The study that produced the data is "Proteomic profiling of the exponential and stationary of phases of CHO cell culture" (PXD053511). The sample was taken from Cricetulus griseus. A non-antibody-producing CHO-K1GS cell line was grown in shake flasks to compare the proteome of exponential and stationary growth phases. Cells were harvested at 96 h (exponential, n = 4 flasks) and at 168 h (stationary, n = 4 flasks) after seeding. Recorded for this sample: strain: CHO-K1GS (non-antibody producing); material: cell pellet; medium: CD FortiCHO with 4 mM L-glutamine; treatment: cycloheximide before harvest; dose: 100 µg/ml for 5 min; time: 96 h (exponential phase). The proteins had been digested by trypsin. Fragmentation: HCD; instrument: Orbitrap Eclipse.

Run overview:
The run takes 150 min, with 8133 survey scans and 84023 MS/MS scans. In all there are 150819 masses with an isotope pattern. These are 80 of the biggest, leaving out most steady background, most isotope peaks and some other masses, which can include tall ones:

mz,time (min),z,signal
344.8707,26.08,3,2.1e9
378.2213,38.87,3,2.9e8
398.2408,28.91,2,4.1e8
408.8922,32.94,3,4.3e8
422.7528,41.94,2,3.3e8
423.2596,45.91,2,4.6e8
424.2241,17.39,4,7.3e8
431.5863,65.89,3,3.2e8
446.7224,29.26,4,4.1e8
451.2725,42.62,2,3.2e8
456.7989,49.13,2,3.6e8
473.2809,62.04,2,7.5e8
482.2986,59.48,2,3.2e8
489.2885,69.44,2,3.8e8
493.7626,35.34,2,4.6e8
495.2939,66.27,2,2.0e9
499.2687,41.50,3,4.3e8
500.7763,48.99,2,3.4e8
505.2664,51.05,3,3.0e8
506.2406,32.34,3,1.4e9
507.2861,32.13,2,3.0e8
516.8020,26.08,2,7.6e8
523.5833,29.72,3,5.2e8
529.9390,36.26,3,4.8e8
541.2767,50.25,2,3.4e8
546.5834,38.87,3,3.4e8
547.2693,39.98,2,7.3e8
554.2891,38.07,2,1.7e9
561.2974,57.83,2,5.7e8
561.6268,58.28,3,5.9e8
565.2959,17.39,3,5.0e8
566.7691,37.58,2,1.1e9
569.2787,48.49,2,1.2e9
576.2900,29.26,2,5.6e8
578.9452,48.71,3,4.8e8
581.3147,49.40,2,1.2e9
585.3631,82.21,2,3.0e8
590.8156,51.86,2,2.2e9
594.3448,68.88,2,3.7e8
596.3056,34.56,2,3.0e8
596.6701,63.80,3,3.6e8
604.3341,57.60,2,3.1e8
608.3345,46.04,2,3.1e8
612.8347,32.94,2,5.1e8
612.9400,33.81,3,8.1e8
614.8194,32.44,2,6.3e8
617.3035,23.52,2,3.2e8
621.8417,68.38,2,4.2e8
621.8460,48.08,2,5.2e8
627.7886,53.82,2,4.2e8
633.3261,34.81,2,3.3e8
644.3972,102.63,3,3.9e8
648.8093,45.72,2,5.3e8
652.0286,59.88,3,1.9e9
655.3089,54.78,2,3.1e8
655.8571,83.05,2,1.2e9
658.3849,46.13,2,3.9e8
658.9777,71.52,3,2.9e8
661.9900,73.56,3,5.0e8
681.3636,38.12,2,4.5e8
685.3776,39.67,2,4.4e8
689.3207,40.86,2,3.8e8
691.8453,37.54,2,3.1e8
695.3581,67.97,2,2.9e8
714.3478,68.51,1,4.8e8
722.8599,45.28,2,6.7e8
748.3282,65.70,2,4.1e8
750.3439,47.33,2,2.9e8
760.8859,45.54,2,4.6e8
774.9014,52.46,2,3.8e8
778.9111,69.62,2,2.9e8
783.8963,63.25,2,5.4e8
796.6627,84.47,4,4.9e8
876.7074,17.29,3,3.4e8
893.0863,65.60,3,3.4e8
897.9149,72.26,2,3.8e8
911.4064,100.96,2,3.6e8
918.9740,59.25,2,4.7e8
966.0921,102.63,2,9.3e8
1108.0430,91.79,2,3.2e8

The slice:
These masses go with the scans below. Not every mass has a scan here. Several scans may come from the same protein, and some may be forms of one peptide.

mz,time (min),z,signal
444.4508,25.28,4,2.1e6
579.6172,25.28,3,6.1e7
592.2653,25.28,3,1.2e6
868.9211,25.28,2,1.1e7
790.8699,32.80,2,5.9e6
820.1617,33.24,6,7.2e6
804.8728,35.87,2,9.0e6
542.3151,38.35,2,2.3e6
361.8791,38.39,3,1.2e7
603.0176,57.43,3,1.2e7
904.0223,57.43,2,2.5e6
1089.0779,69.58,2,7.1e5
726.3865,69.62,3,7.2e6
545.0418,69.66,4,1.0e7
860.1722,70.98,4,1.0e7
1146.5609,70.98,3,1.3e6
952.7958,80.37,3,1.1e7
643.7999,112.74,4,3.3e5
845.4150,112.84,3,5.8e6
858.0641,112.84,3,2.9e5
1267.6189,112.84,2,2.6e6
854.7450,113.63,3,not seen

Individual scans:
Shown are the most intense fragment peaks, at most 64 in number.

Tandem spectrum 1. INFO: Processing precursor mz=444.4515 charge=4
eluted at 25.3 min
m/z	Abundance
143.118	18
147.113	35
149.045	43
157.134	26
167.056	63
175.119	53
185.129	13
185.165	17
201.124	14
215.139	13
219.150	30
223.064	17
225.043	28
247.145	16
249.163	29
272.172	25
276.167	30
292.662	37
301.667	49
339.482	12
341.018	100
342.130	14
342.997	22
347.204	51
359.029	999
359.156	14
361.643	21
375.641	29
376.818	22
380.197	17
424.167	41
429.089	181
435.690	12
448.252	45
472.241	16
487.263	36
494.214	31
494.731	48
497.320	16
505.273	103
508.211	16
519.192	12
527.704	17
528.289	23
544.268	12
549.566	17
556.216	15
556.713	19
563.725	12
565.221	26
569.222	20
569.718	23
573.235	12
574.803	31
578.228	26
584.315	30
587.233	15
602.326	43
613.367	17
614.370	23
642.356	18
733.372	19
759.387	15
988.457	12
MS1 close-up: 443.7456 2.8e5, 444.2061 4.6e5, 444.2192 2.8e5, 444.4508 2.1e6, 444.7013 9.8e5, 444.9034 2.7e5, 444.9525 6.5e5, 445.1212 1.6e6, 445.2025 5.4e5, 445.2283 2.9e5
Annotation: 175.12 -> y1 +R, 276.17 -> y2 +T, 347.20 -> y3 +A, 448.25 -> y4 +T, 505.27 -> y5 +G, 602.33 -> y6 +P, 301.67 -> y6^2+, 359.16 -> b3 +KDD, 472.24 -> b4 +L, 587.23 -> b11^2+, 487.26 -> y5-H2O, 584.32 -> y6-H2O, 292.66 -> y6-H2O^2+, 342.13 -> b3-NH3, 527.70 -> b10-H2O^2+, 578.23 -> b11-H2O^2+
Assignment: KDDLASETSSTPGTATR and a calcium ion in place of two protons (+37.947 Da), position not fixed by the fragments
Confidence: high
Could also be: none in contention

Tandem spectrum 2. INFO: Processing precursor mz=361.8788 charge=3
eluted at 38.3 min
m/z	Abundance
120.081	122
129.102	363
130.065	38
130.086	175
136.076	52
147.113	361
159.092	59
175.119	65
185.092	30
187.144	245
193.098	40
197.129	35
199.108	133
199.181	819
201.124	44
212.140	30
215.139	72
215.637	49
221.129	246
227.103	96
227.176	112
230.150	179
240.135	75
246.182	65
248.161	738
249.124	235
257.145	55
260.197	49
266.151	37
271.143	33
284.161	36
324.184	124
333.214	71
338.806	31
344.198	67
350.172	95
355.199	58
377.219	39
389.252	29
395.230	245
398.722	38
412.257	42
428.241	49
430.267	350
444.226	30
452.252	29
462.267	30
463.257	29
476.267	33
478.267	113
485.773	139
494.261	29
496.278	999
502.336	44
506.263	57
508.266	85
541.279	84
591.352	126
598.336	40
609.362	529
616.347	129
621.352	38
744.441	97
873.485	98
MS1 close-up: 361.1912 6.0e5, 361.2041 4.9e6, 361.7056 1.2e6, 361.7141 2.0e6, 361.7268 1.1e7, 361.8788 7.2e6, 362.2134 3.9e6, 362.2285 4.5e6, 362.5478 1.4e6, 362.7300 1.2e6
Annotation: 147.11 -> y1 +K, 246.18 -> y2 +V, 333.21 -> y3 +S, 430.27 -> y4 +P, 215.64 -> y4^2+, 616.35 -> y5 +W, 744.44 -> y6 +K, 873.49 -> y7 +E, 485.77 -> y8^2+ +P, 324.18 -> y8^3+, 129.10 -> y1-H2O, 130.09 -> y1-NH3, 412.26 -> y4-H2O, 598.34 -> y5-H2O, 428.24 -> y7-H2O^2+, 159.09 -> imm W
Assignment: LPEKWPSVK
Confidence: very high
Could also be: none in contention

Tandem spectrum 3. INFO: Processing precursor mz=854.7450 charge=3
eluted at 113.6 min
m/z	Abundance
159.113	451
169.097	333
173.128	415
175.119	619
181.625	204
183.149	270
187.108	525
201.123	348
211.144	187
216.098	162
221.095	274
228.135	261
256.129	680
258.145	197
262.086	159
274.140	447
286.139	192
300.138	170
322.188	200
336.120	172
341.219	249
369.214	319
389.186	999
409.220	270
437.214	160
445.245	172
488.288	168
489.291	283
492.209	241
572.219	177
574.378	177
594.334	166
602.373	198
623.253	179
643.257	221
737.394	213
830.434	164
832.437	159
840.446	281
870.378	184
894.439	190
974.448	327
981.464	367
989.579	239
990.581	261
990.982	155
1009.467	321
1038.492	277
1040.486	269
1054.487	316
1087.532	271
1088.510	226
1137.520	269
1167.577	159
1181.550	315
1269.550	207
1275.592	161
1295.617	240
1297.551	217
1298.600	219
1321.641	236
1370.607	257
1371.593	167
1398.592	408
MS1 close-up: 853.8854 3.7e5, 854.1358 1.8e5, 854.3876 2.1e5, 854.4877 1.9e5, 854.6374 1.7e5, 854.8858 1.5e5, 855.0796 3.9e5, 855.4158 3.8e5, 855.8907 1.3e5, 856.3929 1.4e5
Annotation: none made
Assignment: not identified

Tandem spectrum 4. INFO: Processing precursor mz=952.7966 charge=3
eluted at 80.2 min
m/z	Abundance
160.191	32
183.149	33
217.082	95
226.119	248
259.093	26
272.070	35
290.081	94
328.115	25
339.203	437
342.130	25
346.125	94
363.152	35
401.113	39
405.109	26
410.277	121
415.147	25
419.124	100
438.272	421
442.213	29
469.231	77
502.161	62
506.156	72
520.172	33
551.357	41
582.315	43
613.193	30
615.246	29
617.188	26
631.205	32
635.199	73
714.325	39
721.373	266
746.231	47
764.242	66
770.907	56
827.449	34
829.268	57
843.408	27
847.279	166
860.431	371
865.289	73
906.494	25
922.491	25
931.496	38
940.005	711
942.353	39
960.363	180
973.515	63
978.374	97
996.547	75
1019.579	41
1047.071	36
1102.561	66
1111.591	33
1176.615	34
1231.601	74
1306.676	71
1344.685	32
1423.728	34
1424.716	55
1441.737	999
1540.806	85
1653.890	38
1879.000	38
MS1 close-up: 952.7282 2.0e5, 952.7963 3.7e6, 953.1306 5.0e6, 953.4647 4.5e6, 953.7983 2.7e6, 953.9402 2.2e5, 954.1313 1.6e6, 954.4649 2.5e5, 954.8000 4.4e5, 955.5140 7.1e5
Annotation: 860.43 -> y7, 973.52 -> y8 +I, 1102.56 -> y9 +E, 1231.60 -> y10 +E, 1344.69 -> y11 +I, 1441.74 -> y12 +P, 721.37 -> y12^2+, 1540.81 -> y13 +V, 770.91 -> y13^2+, 1653.89 -> y14 +L, 827.45 -> y14^2+, 1879.00 -> y16 +PQ, 940.01 -> y16^2+, 996.55 -> y17^2+ +I, 1047.07 -> y18^2+ +T, 1111.59 -> y19^2+ +E, 217.08 -> b2 +TD, 346.13 -> b3 +E, 506.16 -> b4 +C[Carbamidomethyl], 635.20 -> b5 +E, 764.24 -> b6 +E, 865.29 -> b7 +T, 978.37 -> b8 +I, 843.41 -> y7-NH3, 1423.73 -> y12-H2O, 1424.72 -> y12-NH3, 931.50 -> y16-NH3^2+, 328.12 -> b3-H2O, 617.19 -> b5-H2O, 746.23 -> b6-H2O, 847.28 -> b7-H2O, 960.36 -> b8-H2O, 226.12 -> int. PQ, 259.09 -> int. EE, 272.07 -> int. EC[Carbamidomethyl]-H2O, 290.08 -> int. EC[Carbamidomethyl], 339.20 -> int. IPQ, 401.11 -> int. EC[Carbamidomethyl]E-H2O, 405.11 -> int. DEC[Carbamidomethyl], 419.12 -> int. EC[Carbamidomethyl]E, 438.27 -> int. PQLV, 469.23 -> int. PIEE, 520.17 -> int. C[Carbamidomethyl]EET, 582.32 -> int. PIEEI, 714.33 -> int. PNKENM
Assignment: TDEC[Carbamidomethyl]EETIPQLVPIEEIPNKENMK
Confidence: very high
Could also be: none in contention

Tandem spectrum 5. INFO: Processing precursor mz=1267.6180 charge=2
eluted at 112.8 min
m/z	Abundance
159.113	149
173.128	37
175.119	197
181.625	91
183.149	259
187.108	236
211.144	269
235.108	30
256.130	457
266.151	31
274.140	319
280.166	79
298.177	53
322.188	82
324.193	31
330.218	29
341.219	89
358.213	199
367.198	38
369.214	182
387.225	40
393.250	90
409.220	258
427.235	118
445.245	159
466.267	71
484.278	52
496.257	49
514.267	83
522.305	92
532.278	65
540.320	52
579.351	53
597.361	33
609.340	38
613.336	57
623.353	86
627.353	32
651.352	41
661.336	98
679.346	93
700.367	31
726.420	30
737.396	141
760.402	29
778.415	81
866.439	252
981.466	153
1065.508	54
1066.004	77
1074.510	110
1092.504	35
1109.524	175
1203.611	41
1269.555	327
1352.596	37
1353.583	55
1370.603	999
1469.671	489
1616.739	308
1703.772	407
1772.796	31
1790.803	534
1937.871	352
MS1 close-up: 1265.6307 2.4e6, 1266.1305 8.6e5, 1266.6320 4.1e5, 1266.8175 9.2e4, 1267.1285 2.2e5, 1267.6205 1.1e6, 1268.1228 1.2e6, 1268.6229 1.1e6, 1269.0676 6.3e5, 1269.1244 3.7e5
Annotation: 175.12 -> y1 +R, 322.19 -> y2 +F, 409.22 -> y3 +S, 522.31 -> y4 +L, 623.35 -> y5 +T, 737.40 -> y6 +N, 866.44 -> y7 +E, 981.47 -> y8 +D, 1109.52 -> y9 +Q, 1269.56 -> y10 +C[Carbamidomethyl], 1370.60 -> y11 +T, 1469.67 -> y12 +V, 1616.74 -> y13 +F, 1703.77 -> y14 +S, 1790.80 -> y15 +S, 1937.87 -> y16 +F, 1074.51 -> y18^2+ +PI, 187.11 -> b2 +SV, 274.14 -> b3 +S, 387.23 -> b4 +L, 484.28 -> b5 +P, 597.36 -> b6 +I, 1092.50 -> y9-NH3, 1352.60 -> y11-H2O, 1353.58 -> y11-NH3, 1772.80 -> y15-H2O, 1065.51 -> y18-H2O^2+, 1066.00 -> y18-NH3^2+, 256.13 -> b3-H2O, 369.21 -> b4-H2O, 466.27 -> b5-H2O, 579.35 -> b6-H2O, 726.42 -> b7-H2O, 159.11 -> a2, 183.15 -> int. LP-CO, 211.14 -> int. LP, 235.11 -> int. FS, 280.17 -> int. SLP-H2O, 298.18 -> int. SLP, 358.21 -> int. PIF, 445.25 -> int. PIFS, 532.28 -> int. PIFSS, 679.35 -> int. PIFSSF
Assignment: SVSLPIFSSFVTC[Carbamidomethyl]QDENTLSFR
Confidence: very high
Could also be: none in contention

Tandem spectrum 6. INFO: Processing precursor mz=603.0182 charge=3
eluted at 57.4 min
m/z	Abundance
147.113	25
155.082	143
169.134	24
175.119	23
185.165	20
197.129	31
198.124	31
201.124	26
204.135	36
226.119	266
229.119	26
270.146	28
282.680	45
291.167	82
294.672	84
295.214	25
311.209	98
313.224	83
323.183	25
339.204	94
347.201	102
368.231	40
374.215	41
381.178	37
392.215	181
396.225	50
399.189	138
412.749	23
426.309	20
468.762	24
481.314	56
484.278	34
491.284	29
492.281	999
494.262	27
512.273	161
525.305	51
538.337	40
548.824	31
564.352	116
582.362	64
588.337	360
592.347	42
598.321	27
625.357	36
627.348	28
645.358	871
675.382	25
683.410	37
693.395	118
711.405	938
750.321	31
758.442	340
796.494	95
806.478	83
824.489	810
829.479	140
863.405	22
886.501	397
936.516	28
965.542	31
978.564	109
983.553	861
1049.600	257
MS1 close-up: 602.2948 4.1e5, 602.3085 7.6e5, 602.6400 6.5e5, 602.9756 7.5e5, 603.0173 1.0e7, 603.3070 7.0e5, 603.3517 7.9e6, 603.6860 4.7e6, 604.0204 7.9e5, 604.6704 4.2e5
Annotation: 147.11 -> y1 +K, 204.14 -> y2 +G, 291.17 -> y3 +S, 392.22 -> y4 +T, 491.28 -> y5 +V, 588.34 -> y6 +P, 294.67 -> y6^2+, 645.36 -> y7 +G, 323.18 -> y7^2+, 758.44 -> y8 +L, 829.48 -> y9 +A, 886.50 -> y10 +G, 983.55 -> y11 +P, 492.28 -> y11^2+, 548.82 -> y12^2+ +I, 313.22 -> b3 +KAL, 481.31 -> b5 +PA, 582.36 -> b6 +T, 711.41 -> b7 +E, 824.49 -> b8 +I, 412.75 -> b8^2+, 978.56 -> b10 +PG, 1049.60 -> b11 +A, 525.31 -> b11^2+, 627.35 -> y7-H2O, 965.54 -> y11-H2O, 295.21 -> b3-H2O, 197.13 -> b4-NH3^2+, 564.35 -> b6-H2O, 282.68 -> b6-H2O^2+, 693.40 -> b7-H2O, 347.20 -> b7-H2O^2+, 806.48 -> b8-H2O, 683.41 -> a7, 796.49 -> a8, 155.08 -> int. PG, 201.12 -> int. VT, 226.12 -> int. PGA, 270.15 -> int. PAT, 339.20 -> int. IPGA, 396.23 -> int. PGALG, 399.19 -> int. PATE, 512.27 -> int. PATEI
Assignment: KALPATEIPGALGPVTSGK
Confidence: very high
Could also be: none in contention

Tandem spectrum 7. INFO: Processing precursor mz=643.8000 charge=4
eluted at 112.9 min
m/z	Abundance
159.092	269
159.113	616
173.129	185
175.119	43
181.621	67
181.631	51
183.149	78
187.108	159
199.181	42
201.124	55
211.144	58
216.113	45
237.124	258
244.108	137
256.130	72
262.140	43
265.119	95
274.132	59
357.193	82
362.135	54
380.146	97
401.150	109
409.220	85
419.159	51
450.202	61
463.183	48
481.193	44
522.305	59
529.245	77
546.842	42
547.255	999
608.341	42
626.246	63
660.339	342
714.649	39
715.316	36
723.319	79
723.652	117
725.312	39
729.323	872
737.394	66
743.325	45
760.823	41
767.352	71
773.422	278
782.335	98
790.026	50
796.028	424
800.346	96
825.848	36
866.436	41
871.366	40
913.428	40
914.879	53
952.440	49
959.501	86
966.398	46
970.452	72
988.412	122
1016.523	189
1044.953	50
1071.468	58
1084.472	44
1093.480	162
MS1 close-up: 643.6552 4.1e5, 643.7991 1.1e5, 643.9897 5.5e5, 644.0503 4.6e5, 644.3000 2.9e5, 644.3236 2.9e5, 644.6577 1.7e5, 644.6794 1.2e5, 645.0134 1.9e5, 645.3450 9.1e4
Relative to scan 5, this peptide measures about 37.95 Da heavier. The peaks in common include that scan's b2, y1, y3, y4, y6 and y7. Shifted by that mass, divided by the ion's charge: that scan's y18^2+ to 1093.48.
Annotation: 175.12 -> y1 +R, 409.22 -> y3 +SF, 522.31 -> y4 +L, 737.39 -> y6 +NT, 866.44 -> y7 +E, 871.37 -> y14^2+, 914.88 -> y15^2+ +S, 988.41 -> y16^2+ +F, 1044.95 -> y17^2+ +I, 1093.48 -> y18^2+ +P, 187.11 -> b2 +SV, 1084.47 -> y18-H2O^2+, 256.13 -> b3-H2O, 159.11 -> a2
Assignment: SVSLPIFSSFVTC[Carbamidomethyl]QDENTLSFR with a calcium ion in place of two protons (+37.947 Da); the site is not settled
Confidence: high
Could also be: none in contention

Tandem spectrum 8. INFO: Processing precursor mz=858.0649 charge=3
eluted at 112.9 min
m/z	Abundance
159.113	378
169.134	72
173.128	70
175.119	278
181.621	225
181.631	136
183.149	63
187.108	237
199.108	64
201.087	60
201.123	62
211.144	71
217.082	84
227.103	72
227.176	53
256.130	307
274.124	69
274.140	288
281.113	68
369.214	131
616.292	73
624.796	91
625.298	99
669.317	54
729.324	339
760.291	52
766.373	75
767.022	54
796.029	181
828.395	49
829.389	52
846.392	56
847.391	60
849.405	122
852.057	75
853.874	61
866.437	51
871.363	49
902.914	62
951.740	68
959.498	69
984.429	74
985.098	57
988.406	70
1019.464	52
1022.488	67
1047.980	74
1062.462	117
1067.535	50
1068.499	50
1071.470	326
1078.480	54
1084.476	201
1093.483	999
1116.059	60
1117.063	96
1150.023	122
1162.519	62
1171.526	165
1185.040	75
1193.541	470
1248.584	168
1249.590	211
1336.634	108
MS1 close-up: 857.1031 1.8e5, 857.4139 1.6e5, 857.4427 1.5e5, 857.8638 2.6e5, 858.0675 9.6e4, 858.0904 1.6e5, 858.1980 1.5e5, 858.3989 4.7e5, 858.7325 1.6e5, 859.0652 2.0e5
Annotation: 175.12 -> y1 +R, 866.44 -> y7, 871.36 -> y14^2+, 988.41 -> y16^2+ +FS, 1093.48 -> y18^2+ +PI, 1150.02 -> y19^2+ +L, 767.02 -> y19^3+, 1193.54 -> y20^2+ +S, 796.03 -> y20^3+, 187.11 -> b2 +SV, 274.14 -> b3 +S, 849.41 -> y7-NH3, 1084.48 -> y18-H2O^2+, 256.13 -> b3-H2O, 369.21 -> b4-H2O, 159.11 -> a2, 852.06 -> precursor-H2O^3+, 173.13 -> int. SL-CO, 183.15 -> int. LP-CO, 201.12 -> int. SL, 211.14 -> int. LP
Assignment: SVSLPIFSSFVTC[Carbamidomethyl]QDENTLSFR, carrying a calcium ion in place of two protons (+37.947 Da) at an undetermined site
Confidence: low
Could also be: none in contention

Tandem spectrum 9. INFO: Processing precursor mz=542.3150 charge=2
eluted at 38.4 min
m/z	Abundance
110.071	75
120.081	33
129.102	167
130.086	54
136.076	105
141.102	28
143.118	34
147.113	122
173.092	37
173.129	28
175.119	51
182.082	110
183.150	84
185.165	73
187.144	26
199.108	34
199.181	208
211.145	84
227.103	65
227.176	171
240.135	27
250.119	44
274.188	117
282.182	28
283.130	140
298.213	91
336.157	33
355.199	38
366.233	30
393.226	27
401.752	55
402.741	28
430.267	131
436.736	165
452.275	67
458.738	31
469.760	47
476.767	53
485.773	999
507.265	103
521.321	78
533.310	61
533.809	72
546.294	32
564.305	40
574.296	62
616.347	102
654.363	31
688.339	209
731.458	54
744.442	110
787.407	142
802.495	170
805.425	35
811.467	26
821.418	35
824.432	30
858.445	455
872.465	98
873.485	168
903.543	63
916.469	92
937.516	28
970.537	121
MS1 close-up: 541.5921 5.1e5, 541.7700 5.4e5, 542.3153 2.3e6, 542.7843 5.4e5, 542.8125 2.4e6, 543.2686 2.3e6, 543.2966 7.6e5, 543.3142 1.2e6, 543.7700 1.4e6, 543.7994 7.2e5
Same neutral mass as scan 2, at another charge and at about the same time. Recurring here: scan 2's y1, y4, y5, y6, y7 and y8^2+.
Annotation: 147.11 -> y1 +K, 430.27 -> y4 +PSV, 616.35 -> y5 +W, 744.44 -> y6 +K, 873.49 -> y7 +E, 970.54 -> y8 +P, 485.77 -> y8^2+, 211.15 -> b2 +LP, 654.36 -> b5 +EKW, 937.52 -> b8 +PSV, 129.10 -> y1-H2O, 130.09 -> y1-NH3, 476.77 -> y8-H2O^2+, 821.42 -> b7-NH3, 183.15 -> a2, 533.31 -> precursor-H2O^2+, 355.20 -> int. PEK, 533.81 -> precursor-H2O^2+ 13C
Assignment: LPEKWPSVK
Confidence: very high
Could also be: none in contention

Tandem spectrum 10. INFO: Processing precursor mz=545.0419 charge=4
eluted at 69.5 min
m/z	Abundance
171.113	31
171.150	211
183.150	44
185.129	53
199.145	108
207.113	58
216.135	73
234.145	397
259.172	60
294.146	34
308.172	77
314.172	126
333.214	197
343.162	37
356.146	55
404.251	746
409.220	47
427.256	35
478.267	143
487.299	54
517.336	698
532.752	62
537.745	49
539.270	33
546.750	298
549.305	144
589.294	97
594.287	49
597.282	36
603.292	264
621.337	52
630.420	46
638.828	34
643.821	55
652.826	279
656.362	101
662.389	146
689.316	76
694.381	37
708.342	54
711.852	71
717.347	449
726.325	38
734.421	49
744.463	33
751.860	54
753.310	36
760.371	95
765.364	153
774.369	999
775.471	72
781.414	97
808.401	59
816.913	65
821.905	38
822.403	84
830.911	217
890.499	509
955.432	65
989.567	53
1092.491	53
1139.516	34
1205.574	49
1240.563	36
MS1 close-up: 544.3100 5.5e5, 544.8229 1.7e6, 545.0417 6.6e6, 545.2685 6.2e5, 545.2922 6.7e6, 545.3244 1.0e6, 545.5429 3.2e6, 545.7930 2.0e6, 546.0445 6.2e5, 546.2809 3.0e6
Annotation: 234.15 -> y2 +SK, 333.21 -> y3 +V, 404.25 -> y4 +A, 517.34 -> y5 +L, 259.17 -> y5^2+, 630.42 -> y6 +I, 744.46 -> y7 +N, 171.11 -> b2 +IG, 308.17 -> b3 +H, 409.22 -> b4 +T, 597.28 -> b6 +GM, 726.33 -> b7 +E, 955.43 -> b9 +TQ, 1092.49 -> b10 +H, 546.75 -> b10^2+, 1205.57 -> b11 +I, 603.29 -> b11^2+, 652.83 -> b12^2+ +V, 717.35 -> b13^2+ +E, 774.37 -> b14^2+ +N, 830.91 -> b15^2+ +I, 216.14 -> y2-H2O, 537.75 -> b10-H2O^2+, 594.29 -> b11-H2O^2+, 643.82 -> b12-H2O^2+, 708.34 -> b13-H2O^2+, 765.36 -> b14-H2O^2+, 821.91 -> b15-H2O^2+, 822.40 -> b15-NH3^2+, 185.13 -> int. LA, 343.16 -> int. VEN
Assignment: IGHTGMETQHIVENILAVSK
Confidence: very high
Could also be: none in contention

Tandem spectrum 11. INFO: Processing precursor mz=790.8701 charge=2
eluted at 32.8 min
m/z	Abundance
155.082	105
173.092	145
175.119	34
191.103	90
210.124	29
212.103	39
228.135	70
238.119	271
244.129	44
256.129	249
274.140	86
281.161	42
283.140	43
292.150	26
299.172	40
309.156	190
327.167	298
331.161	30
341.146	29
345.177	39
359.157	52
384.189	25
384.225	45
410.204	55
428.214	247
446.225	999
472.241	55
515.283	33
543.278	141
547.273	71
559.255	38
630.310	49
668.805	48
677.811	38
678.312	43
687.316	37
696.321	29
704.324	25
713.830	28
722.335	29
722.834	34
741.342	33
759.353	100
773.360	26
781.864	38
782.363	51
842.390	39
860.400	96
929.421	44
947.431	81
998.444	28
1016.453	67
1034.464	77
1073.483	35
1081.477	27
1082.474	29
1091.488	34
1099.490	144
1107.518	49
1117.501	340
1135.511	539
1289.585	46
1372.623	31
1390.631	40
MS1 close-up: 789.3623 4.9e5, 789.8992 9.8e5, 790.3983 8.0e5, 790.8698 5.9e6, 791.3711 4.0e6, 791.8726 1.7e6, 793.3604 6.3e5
Annotation: 191.10 -> y2 +AT, 292.15 -> y3 +T, 446.23 -> y5 +PG, 547.27 -> y6 +T, 244.13 -> b2 +KD, 359.16 -> b3 +D, 472.24 -> b4 +L, 543.28 -> b5 +A, 630.31 -> b6 +S, 759.35 -> b7 +E, 860.40 -> b8 +T, 947.43 -> b9 +S, 1034.46 -> b10 +S, 1135.51 -> b11 +T, 1289.59 -> b13 +PG, 1390.63 -> b14 +T, 173.09 -> y2-H2O, 274.14 -> y3-H2O, 428.21 -> y5-H2O, 1091.49 -> y12-H2O, 341.15 -> b3-H2O, 741.34 -> b7-H2O, 842.39 -> b8-H2O, 929.42 -> b9-H2O, 1016.45 -> b10-H2O, 1117.50 -> b11-H2O, 559.26 -> b11-H2O^2+, 1372.62 -> b14-H2O, 722.34 -> b15-H2O^2+, 331.16 -> a3, 515.28 -> a5, 1107.52 -> a11, 781.86 -> precursor-H2O^2+, 782.36 -> precursor-NH3^2+, 155.08 -> int. PG, 238.12 -> int. TPG-H2O, 256.13 -> int. TPG, 327.17 -> int. PGTA, 722.83 -> b15-H2O^2+ 13C
Assignment: KDDLASETSSTPGTAT
Confidence: very high
Could also be: none in contention

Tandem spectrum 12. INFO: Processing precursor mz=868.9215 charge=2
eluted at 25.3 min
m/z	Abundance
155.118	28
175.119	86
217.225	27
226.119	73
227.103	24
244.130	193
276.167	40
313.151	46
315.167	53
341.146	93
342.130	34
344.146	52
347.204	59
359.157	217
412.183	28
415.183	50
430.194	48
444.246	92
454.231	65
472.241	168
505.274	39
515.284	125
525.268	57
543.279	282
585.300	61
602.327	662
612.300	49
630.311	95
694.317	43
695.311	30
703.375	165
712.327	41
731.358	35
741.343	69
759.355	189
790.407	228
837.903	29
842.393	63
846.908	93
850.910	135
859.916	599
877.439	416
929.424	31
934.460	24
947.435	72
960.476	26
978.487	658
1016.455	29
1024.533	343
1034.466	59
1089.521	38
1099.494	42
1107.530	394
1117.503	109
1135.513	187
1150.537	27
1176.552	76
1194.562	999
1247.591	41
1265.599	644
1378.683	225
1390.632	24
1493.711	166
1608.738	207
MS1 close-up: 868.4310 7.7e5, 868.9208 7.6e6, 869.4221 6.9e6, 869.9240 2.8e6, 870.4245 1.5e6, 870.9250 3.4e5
Against scan 1, the neutral mass is about 37.95 Da lighter. Recurring here: that scan's b3, b4, y1, y2, y3, y5 and y6.
Annotation: 175.12 -> y1 +R, 276.17 -> y2 +T, 347.20 -> y3 +A, 505.27 -> y5 +GT, 602.33 -> y6 +P, 703.38 -> y7 +T, 790.41 -> y8 +S, 877.44 -> y9 +S, 978.49 -> y10 +T, 1107.53 -> y11 +E, 1194.56 -> y12 +S, 1265.60 -> y13 +A, 1378.68 -> y14 +L, 1493.71 -> y15 +D, 1608.74 -> y16 +D, 244.13 -> b2 +KD, 359.16 -> b3 +D, 472.24 -> b4 +L, 543.28 -> b5 +A, 630.31 -> b6 +S, 759.36 -> b7 +E, 947.44 -> b9 +TS, 1034.47 -> b10 +S, 1135.51 -> b11 +T, 1390.63 -> b14 +PGT, 585.30 -> y6-NH3, 960.48 -> y10-H2O, 1089.52 -> y11-H2O, 1176.55 -> y12-H2O, 1247.59 -> y13-H2O, 226.12 -> b2-H2O, 227.10 -> b2-NH3, 341.15 -> b3-H2O, 342.13 -> b3-NH3, 454.23 -> b4-H2O, 525.27 -> b5-H2O, 612.30 -> b6-H2O, 741.34 -> b7-H2O, 842.39 -> b8-H2O, 929.42 -> b9-H2O, 1016.46 -> b10-H2O, 1117.50 -> b11-H2O, 444.25 -> a4, 515.28 -> a5, 731.36 -> a7, 859.92 -> precursor-H2O^2+, 344.15 -> int. DDL, 415.18 -> int. DDLA
Assignment: KDDLASETSSTPGTATR
Confidence: very high
Could also be: none in contention

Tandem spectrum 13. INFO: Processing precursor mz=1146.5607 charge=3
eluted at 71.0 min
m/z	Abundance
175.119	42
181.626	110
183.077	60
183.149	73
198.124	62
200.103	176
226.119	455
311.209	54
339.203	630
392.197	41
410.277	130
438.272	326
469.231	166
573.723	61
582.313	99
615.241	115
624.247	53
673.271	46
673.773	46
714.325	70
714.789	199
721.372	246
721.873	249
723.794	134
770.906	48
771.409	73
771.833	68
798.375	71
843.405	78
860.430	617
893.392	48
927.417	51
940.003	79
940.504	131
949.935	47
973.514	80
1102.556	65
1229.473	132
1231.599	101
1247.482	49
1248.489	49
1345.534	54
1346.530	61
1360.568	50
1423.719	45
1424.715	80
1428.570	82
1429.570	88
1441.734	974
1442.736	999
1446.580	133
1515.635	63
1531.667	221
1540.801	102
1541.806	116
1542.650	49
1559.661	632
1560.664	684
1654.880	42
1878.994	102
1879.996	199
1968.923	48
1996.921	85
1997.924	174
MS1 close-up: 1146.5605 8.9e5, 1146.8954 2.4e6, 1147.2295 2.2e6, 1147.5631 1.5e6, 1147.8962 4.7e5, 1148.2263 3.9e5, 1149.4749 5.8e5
Relative to scan 4, this peptide measures about 581.29 Da heavier. Recurring here: scan 4's y9, y10, y12, y12^2+, y13, y13^2+, y16 and y16^2+. Shifted by that mass: scan 4's b2 to 798.38 (b7 here), b3 to 927.42 (b8 here), b6 to 1345.53 (b11 here), b7 to 1446.58 (b12 here), b8 to 1559.66 (b13 here).
Annotation: 392.20 -> y3 +NMK, 860.43 -> y7, 973.51 -> y8 +I, 1102.56 -> y9 +E, 1231.60 -> y10 +E, 1441.73 -> y12 +PI, 721.37 -> y12^2+, 1540.80 -> y13 +V, 770.91 -> y13^2+, 1878.99 -> y16 +PQL, 940.00 -> y16^2+, 200.10 -> b2 +AQ, 798.38 -> b7, 927.42 -> b8 +E, 1345.53 -> b11 +C[Carbamidomethyl]EE, 673.27 -> b11^2+, 1446.58 -> b12 +T, 723.79 -> b12^2+, 1559.66 -> b13 +I, 1996.92 -> b17, 843.41 -> y7-NH3, 1423.72 -> y12-H2O, 1424.72 -> y12-NH3, 183.08 -> b2-NH3, 1428.57 -> b12-H2O, 714.79 -> b12-H2O^2+, 1542.65 -> b13-NH3, 1531.67 -> a13, 1968.92 -> a17, 198.12 -> int. QP-CO, 226.12 -> int. QP, 339.20 -> int. IPQ, 438.27 -> int. PQLV, 469.23 -> int. PIEE, 582.31 -> int. PIEEI, 714.33 -> int. PNKENM, 673.77 -> b11^2+ 13C, 721.87 -> y12^2+ 13C, 771.41 -> y13^2+ 13C, 940.50 -> y16^2+ 13C, 1346.53 -> b11 13C, 1429.57 -> b12-H2O 13C, 1442.74 -> y12 13C, 1541.81 -> y13 13C, 1560.66 -> b13 13C, 1880.00 -> y16 13C, 1997.92 -> b17 13C
Assignment: AQPERTDEC[Carbamidomethyl]EETIPQLVPIEEIPNKENMK
Confidence: high
Could also be: none in contention

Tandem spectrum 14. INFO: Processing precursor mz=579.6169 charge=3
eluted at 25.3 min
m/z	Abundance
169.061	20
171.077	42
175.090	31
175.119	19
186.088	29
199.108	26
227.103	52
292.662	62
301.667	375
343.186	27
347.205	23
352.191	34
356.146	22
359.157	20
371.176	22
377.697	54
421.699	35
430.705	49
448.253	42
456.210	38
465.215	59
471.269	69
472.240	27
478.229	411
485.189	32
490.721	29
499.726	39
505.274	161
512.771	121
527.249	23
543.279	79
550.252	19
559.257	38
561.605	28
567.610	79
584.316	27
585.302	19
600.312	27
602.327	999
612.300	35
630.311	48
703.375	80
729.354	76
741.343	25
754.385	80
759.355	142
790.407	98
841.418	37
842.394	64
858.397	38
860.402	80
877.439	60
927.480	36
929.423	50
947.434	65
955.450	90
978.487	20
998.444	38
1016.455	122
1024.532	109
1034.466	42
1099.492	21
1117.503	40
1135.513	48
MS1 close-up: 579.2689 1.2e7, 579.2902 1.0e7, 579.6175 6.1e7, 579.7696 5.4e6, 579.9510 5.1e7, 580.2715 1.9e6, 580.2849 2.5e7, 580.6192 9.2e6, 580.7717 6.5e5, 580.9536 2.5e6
Same neutral mass as scan 12, in a different charge state and at about the same time. Recurring here: scan 12's y1, y3, y5, y6, y7, y8, y9 and y10.
Annotation: 175.12 -> y1 +R, 347.21 -> y3 +AT, 448.25 -> y4 +T, 505.27 -> y5 +G, 602.33 -> y6 +P, 301.67 -> y6^2+, 703.38 -> y7 +T, 352.19 -> y7^2+, 790.41 -> y8 +S, 877.44 -> y9 +S, 978.49 -> y10 +T, 359.16 -> b3 +KDD, 472.24 -> b4 +L, 543.28 -> b5 +A, 630.31 -> b6 +S, 759.36 -> b7 +E, 860.40 -> b8 +T, 430.71 -> b8^2+, 947.43 -> b9 +S, 1034.47 -> b10 +S, 1135.51 -> b11 +T, 584.32 -> y6-H2O, 585.30 -> y6-NH3, 292.66 -> y6-H2O^2+, 343.19 -> y7-H2O^2+, 227.10 -> b2-NH3, 171.08 -> b3-H2O^2+, 612.30 -> b6-H2O, 741.34 -> b7-H2O, 371.18 -> b7-H2O^2+, 842.39 -> b8-H2O, 421.70 -> b8-H2O^2+, 929.42 -> b9-H2O, 465.22 -> b9-H2O^2+, 1016.46 -> b10-H2O, 1117.50 -> b11-H2O, 559.26 -> b11-H2O^2+, 199.11 -> int. TP
Assignment: KDDLASETSSTPGTATR
Confidence: very high
Could also be: none in contention
Probable co-eluting peptide: AMPEEEPAAGR, 2+, precursor 579.27. Ions: 471.27 -> y5, 600.31 -> y6, 729.35 -> y7, 858.40 -> y8, 955.45 -> y9

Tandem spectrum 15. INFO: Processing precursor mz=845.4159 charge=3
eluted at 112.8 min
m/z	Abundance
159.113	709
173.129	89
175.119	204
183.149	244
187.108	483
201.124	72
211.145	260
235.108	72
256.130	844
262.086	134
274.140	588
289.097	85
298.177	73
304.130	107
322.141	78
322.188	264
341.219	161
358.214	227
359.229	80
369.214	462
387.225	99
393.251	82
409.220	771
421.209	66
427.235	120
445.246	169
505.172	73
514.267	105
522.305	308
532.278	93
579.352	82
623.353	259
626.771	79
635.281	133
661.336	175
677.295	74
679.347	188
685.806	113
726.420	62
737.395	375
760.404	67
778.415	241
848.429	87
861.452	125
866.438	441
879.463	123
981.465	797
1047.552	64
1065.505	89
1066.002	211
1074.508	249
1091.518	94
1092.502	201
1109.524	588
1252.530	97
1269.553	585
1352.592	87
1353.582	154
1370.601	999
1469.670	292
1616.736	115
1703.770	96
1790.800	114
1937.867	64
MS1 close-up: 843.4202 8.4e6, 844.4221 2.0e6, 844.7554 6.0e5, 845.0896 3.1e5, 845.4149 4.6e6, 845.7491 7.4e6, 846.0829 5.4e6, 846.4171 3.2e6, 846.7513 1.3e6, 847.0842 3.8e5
The same neutral mass as scan 5, at another charge and at about the same time. The peaks in common include that scan's y10, y11, y12, y13, y14, y15, y16 and y18^2+.
Annotation: 175.12 -> y1 +R, 322.19 -> y2 +F, 409.22 -> y3 +S, 522.31 -> y4 +L, 623.35 -> y5 +T, 737.40 -> y6 +N, 866.44 -> y7 +E, 981.47 -> y8 +D, 1109.52 -> y9 +Q, 1269.55 -> y10 +C[Carbamidomethyl], 635.28 -> y10^2+, 1370.60 -> y11 +T, 685.81 -> y11^2+, 1469.67 -> y12 +V, 1616.74 -> y13 +F, 1703.77 -> y14 +S, 1790.80 -> y15 +S, 1937.87 -> y16 +F, 1074.51 -> y18^2+ +PI, 187.11 -> b2 +SV, 274.14 -> b3 +S, 387.23 -> b4 +L, 848.43 -> y7-H2O, 1091.52 -> y9-H2O, 1092.50 -> y9-NH3, 1252.53 -> y10-NH3, 626.77 -> y10-NH3^2+, 1352.59 -> y11-H2O, 1353.58 -> y11-NH3, 677.30 -> y11-NH3^2+, 1065.51 -> y18-H2O^2+, 1066.00 -> y18-NH3^2+, 256.13 -> b3-H2O, 369.21 -> b4-H2O, 579.35 -> b6-H2O, 726.42 -> b7-H2O, 1047.55 -> b10-H2O, 159.11 -> a2, 359.23 -> a4, 173.13 -> int. SL-CO, 183.15 -> int. LP-CO, 201.12 -> int. SL, 211.15 -> int. LP, 235.11 -> int. FS, 262.09 -> int. TC[Carbamidomethyl], 289.10 -> int. C[Carbamidomethyl]Q, 298.18 -> int. SLP, 304.13 -> int. FSS-H2O, 322.14 -> int. FSS, 358.21 -> int. PIF, 421.21 -> int. SSFV, 445.25 -> int. PIFS, 505.17 -> int. TC[Carbamidomethyl]QD, 532.28 -> int. PIFSS, 679.35 -> int. PIFSSF
Assignment: SVSLPIFSSFVTC[Carbamidomethyl]QDENTLSFR
Confidence: very high
Could also be: none in contention

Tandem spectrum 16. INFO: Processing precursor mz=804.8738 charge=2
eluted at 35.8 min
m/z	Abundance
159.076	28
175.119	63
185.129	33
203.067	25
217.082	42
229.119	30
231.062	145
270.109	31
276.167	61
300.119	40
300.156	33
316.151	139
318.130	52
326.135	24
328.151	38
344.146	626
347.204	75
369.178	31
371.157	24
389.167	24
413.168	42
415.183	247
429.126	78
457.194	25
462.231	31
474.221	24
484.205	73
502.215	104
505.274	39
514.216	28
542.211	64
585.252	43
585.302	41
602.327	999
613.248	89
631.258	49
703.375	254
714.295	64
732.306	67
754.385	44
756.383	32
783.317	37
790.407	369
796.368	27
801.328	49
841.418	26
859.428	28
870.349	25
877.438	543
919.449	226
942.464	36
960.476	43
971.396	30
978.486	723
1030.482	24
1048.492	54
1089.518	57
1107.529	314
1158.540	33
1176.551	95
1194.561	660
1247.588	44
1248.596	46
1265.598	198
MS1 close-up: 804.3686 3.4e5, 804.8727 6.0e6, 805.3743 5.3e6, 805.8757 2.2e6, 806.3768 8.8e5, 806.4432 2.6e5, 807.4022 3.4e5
Compared with scan 12, this peptide measures about 128.10 Da lighter. The peaks in common include scan 12's y6, y7, y8, y9, y10, y11, y12 and y13. Moved by the same mass: scan 12's b3 to 231.06 (b2 here), b4 to 344.15 (b3 here), b5 to 415.18 (b4 here), b6 to 502.22 (b5 here), b7 to 631.26 (b6 here).
Annotation: 175.12 -> y1 +R, 276.17 -> y2 +T, 347.20 -> y3 +A, 505.27 -> y5 +GT, 602.33 -> y6 +P, 703.38 -> y7 +T, 790.41 -> y8 +S, 877.44 -> y9 +S, 978.49 -> y10 +T, 1107.53 -> y11 +E, 1194.56 -> y12 +S, 1265.60 -> y13 +A, 231.06 -> b2 +DD, 344.15 -> b3 +L, 415.18 -> b4 +A, 502.22 -> b5 +S, 631.26 -> b6 +E, 732.31 -> b7 +T, 585.30 -> y6-NH3, 859.43 -> y9-H2O, 960.48 -> y10-H2O, 1089.52 -> y11-H2O, 1176.55 -> y12-H2O, 1247.59 -> y13-H2O, 326.14 -> b3-H2O, 484.21 -> b5-H2O, 613.25 -> b6-H2O, 714.30 -> b7-H2O, 801.33 -> b8-H2O, 203.07 -> a2, 316.15 -> a3, 474.22 -> a5, 159.08 -> int. AS, 185.13 -> int. LA, 217.08 -> int. SE, 229.12 -> int. DL, 300.12 -> int. SET-H2O, 300.16 -> int. DLA, 318.13 -> int. SET, 389.17 -> int. ASET, 1248.60 -> y13-H2O 13C
Assignment: DDLASETSSTPGTATR
Confidence: very high
Could also be: none in contention

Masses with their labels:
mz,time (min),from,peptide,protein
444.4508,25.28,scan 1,"KDDLASETSSTPGTATR plus a calcium ion in place of two protons (+37.947 Da), site not determined",Rsl1d1
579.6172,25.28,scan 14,KDDLASETSSTPGTATR,Rsl1d1
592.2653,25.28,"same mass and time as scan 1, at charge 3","KDDLASETSSTPGTATR, carrying a calcium ion in place of two protons (+37.947 Da) at an undetermined site",Rsl1d1
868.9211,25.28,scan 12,KDDLASETSSTPGTATR,Rsl1d1
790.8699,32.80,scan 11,KDDLASETSSTPGTAT,Rsl1d1
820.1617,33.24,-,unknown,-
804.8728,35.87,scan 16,DDLASETSSTPGTATR,Rsl1d1
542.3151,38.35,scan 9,LPEKWPSVK,Rsl1d1
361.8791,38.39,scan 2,LPEKWPSVK,Rsl1d1
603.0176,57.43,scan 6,KALPATEIPGALGPVTSGK,Rsl1d1
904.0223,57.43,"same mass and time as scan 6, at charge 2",KALPATEIPGALGPVTSGK,Rsl1d1
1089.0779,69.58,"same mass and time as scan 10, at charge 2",IGHTGMETQHIVENILAVSK,Rsl1d1
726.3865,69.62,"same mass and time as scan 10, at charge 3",IGHTGMETQHIVENILAVSK,Rsl1d1
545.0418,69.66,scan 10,IGHTGMETQHIVENILAVSK,Rsl1d1
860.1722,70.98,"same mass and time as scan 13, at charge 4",AQPERTDEC[Carbamidomethyl]EETIPQLVPIEEIPNKENMK,Rsl1d1
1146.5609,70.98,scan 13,AQPERTDEC[Carbamidomethyl]EETIPQLVPIEEIPNKENMK,Rsl1d1
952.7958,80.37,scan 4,TDEC[Carbamidomethyl]EETIPQLVPIEEIPNKENMK,Rsl1d1
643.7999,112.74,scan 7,SVSLPIFSSFVTC[Carbamidomethyl]QDENTLSFR with a calcium ion in place of two protons (+37.947 Da); the site is not settled,Rsl1d1
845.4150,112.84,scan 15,SVSLPIFSSFVTC[Carbamidomethyl]QDENTLSFR,Rsl1d1
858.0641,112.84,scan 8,"SVSLPIFSSFVTC[Carbamidomethyl]QDENTLSFR, carrying a calcium ion in place of two protons (+37.947 Da) at an undetermined site (only a guess)","Rsl1d1, if the peptide is right"
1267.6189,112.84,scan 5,SVSLPIFSSFVTC[Carbamidomethyl]QDENTLSFR,Rsl1d1
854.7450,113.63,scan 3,unknown,-

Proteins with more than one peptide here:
- Scans 1, 2, 4, 5, 6, 7, 9, 10, 11, 12, 13, 14, 15 and 16: 9 peptides of Ribosomal L1 domain-containing protein 1 (Rsl1d1, G3GWL7). These scans cover residues 212-231, 237-245, 254-275, 306-322, 333-361 and 387-405 of its 442 residues. Scan 8 may belong here too.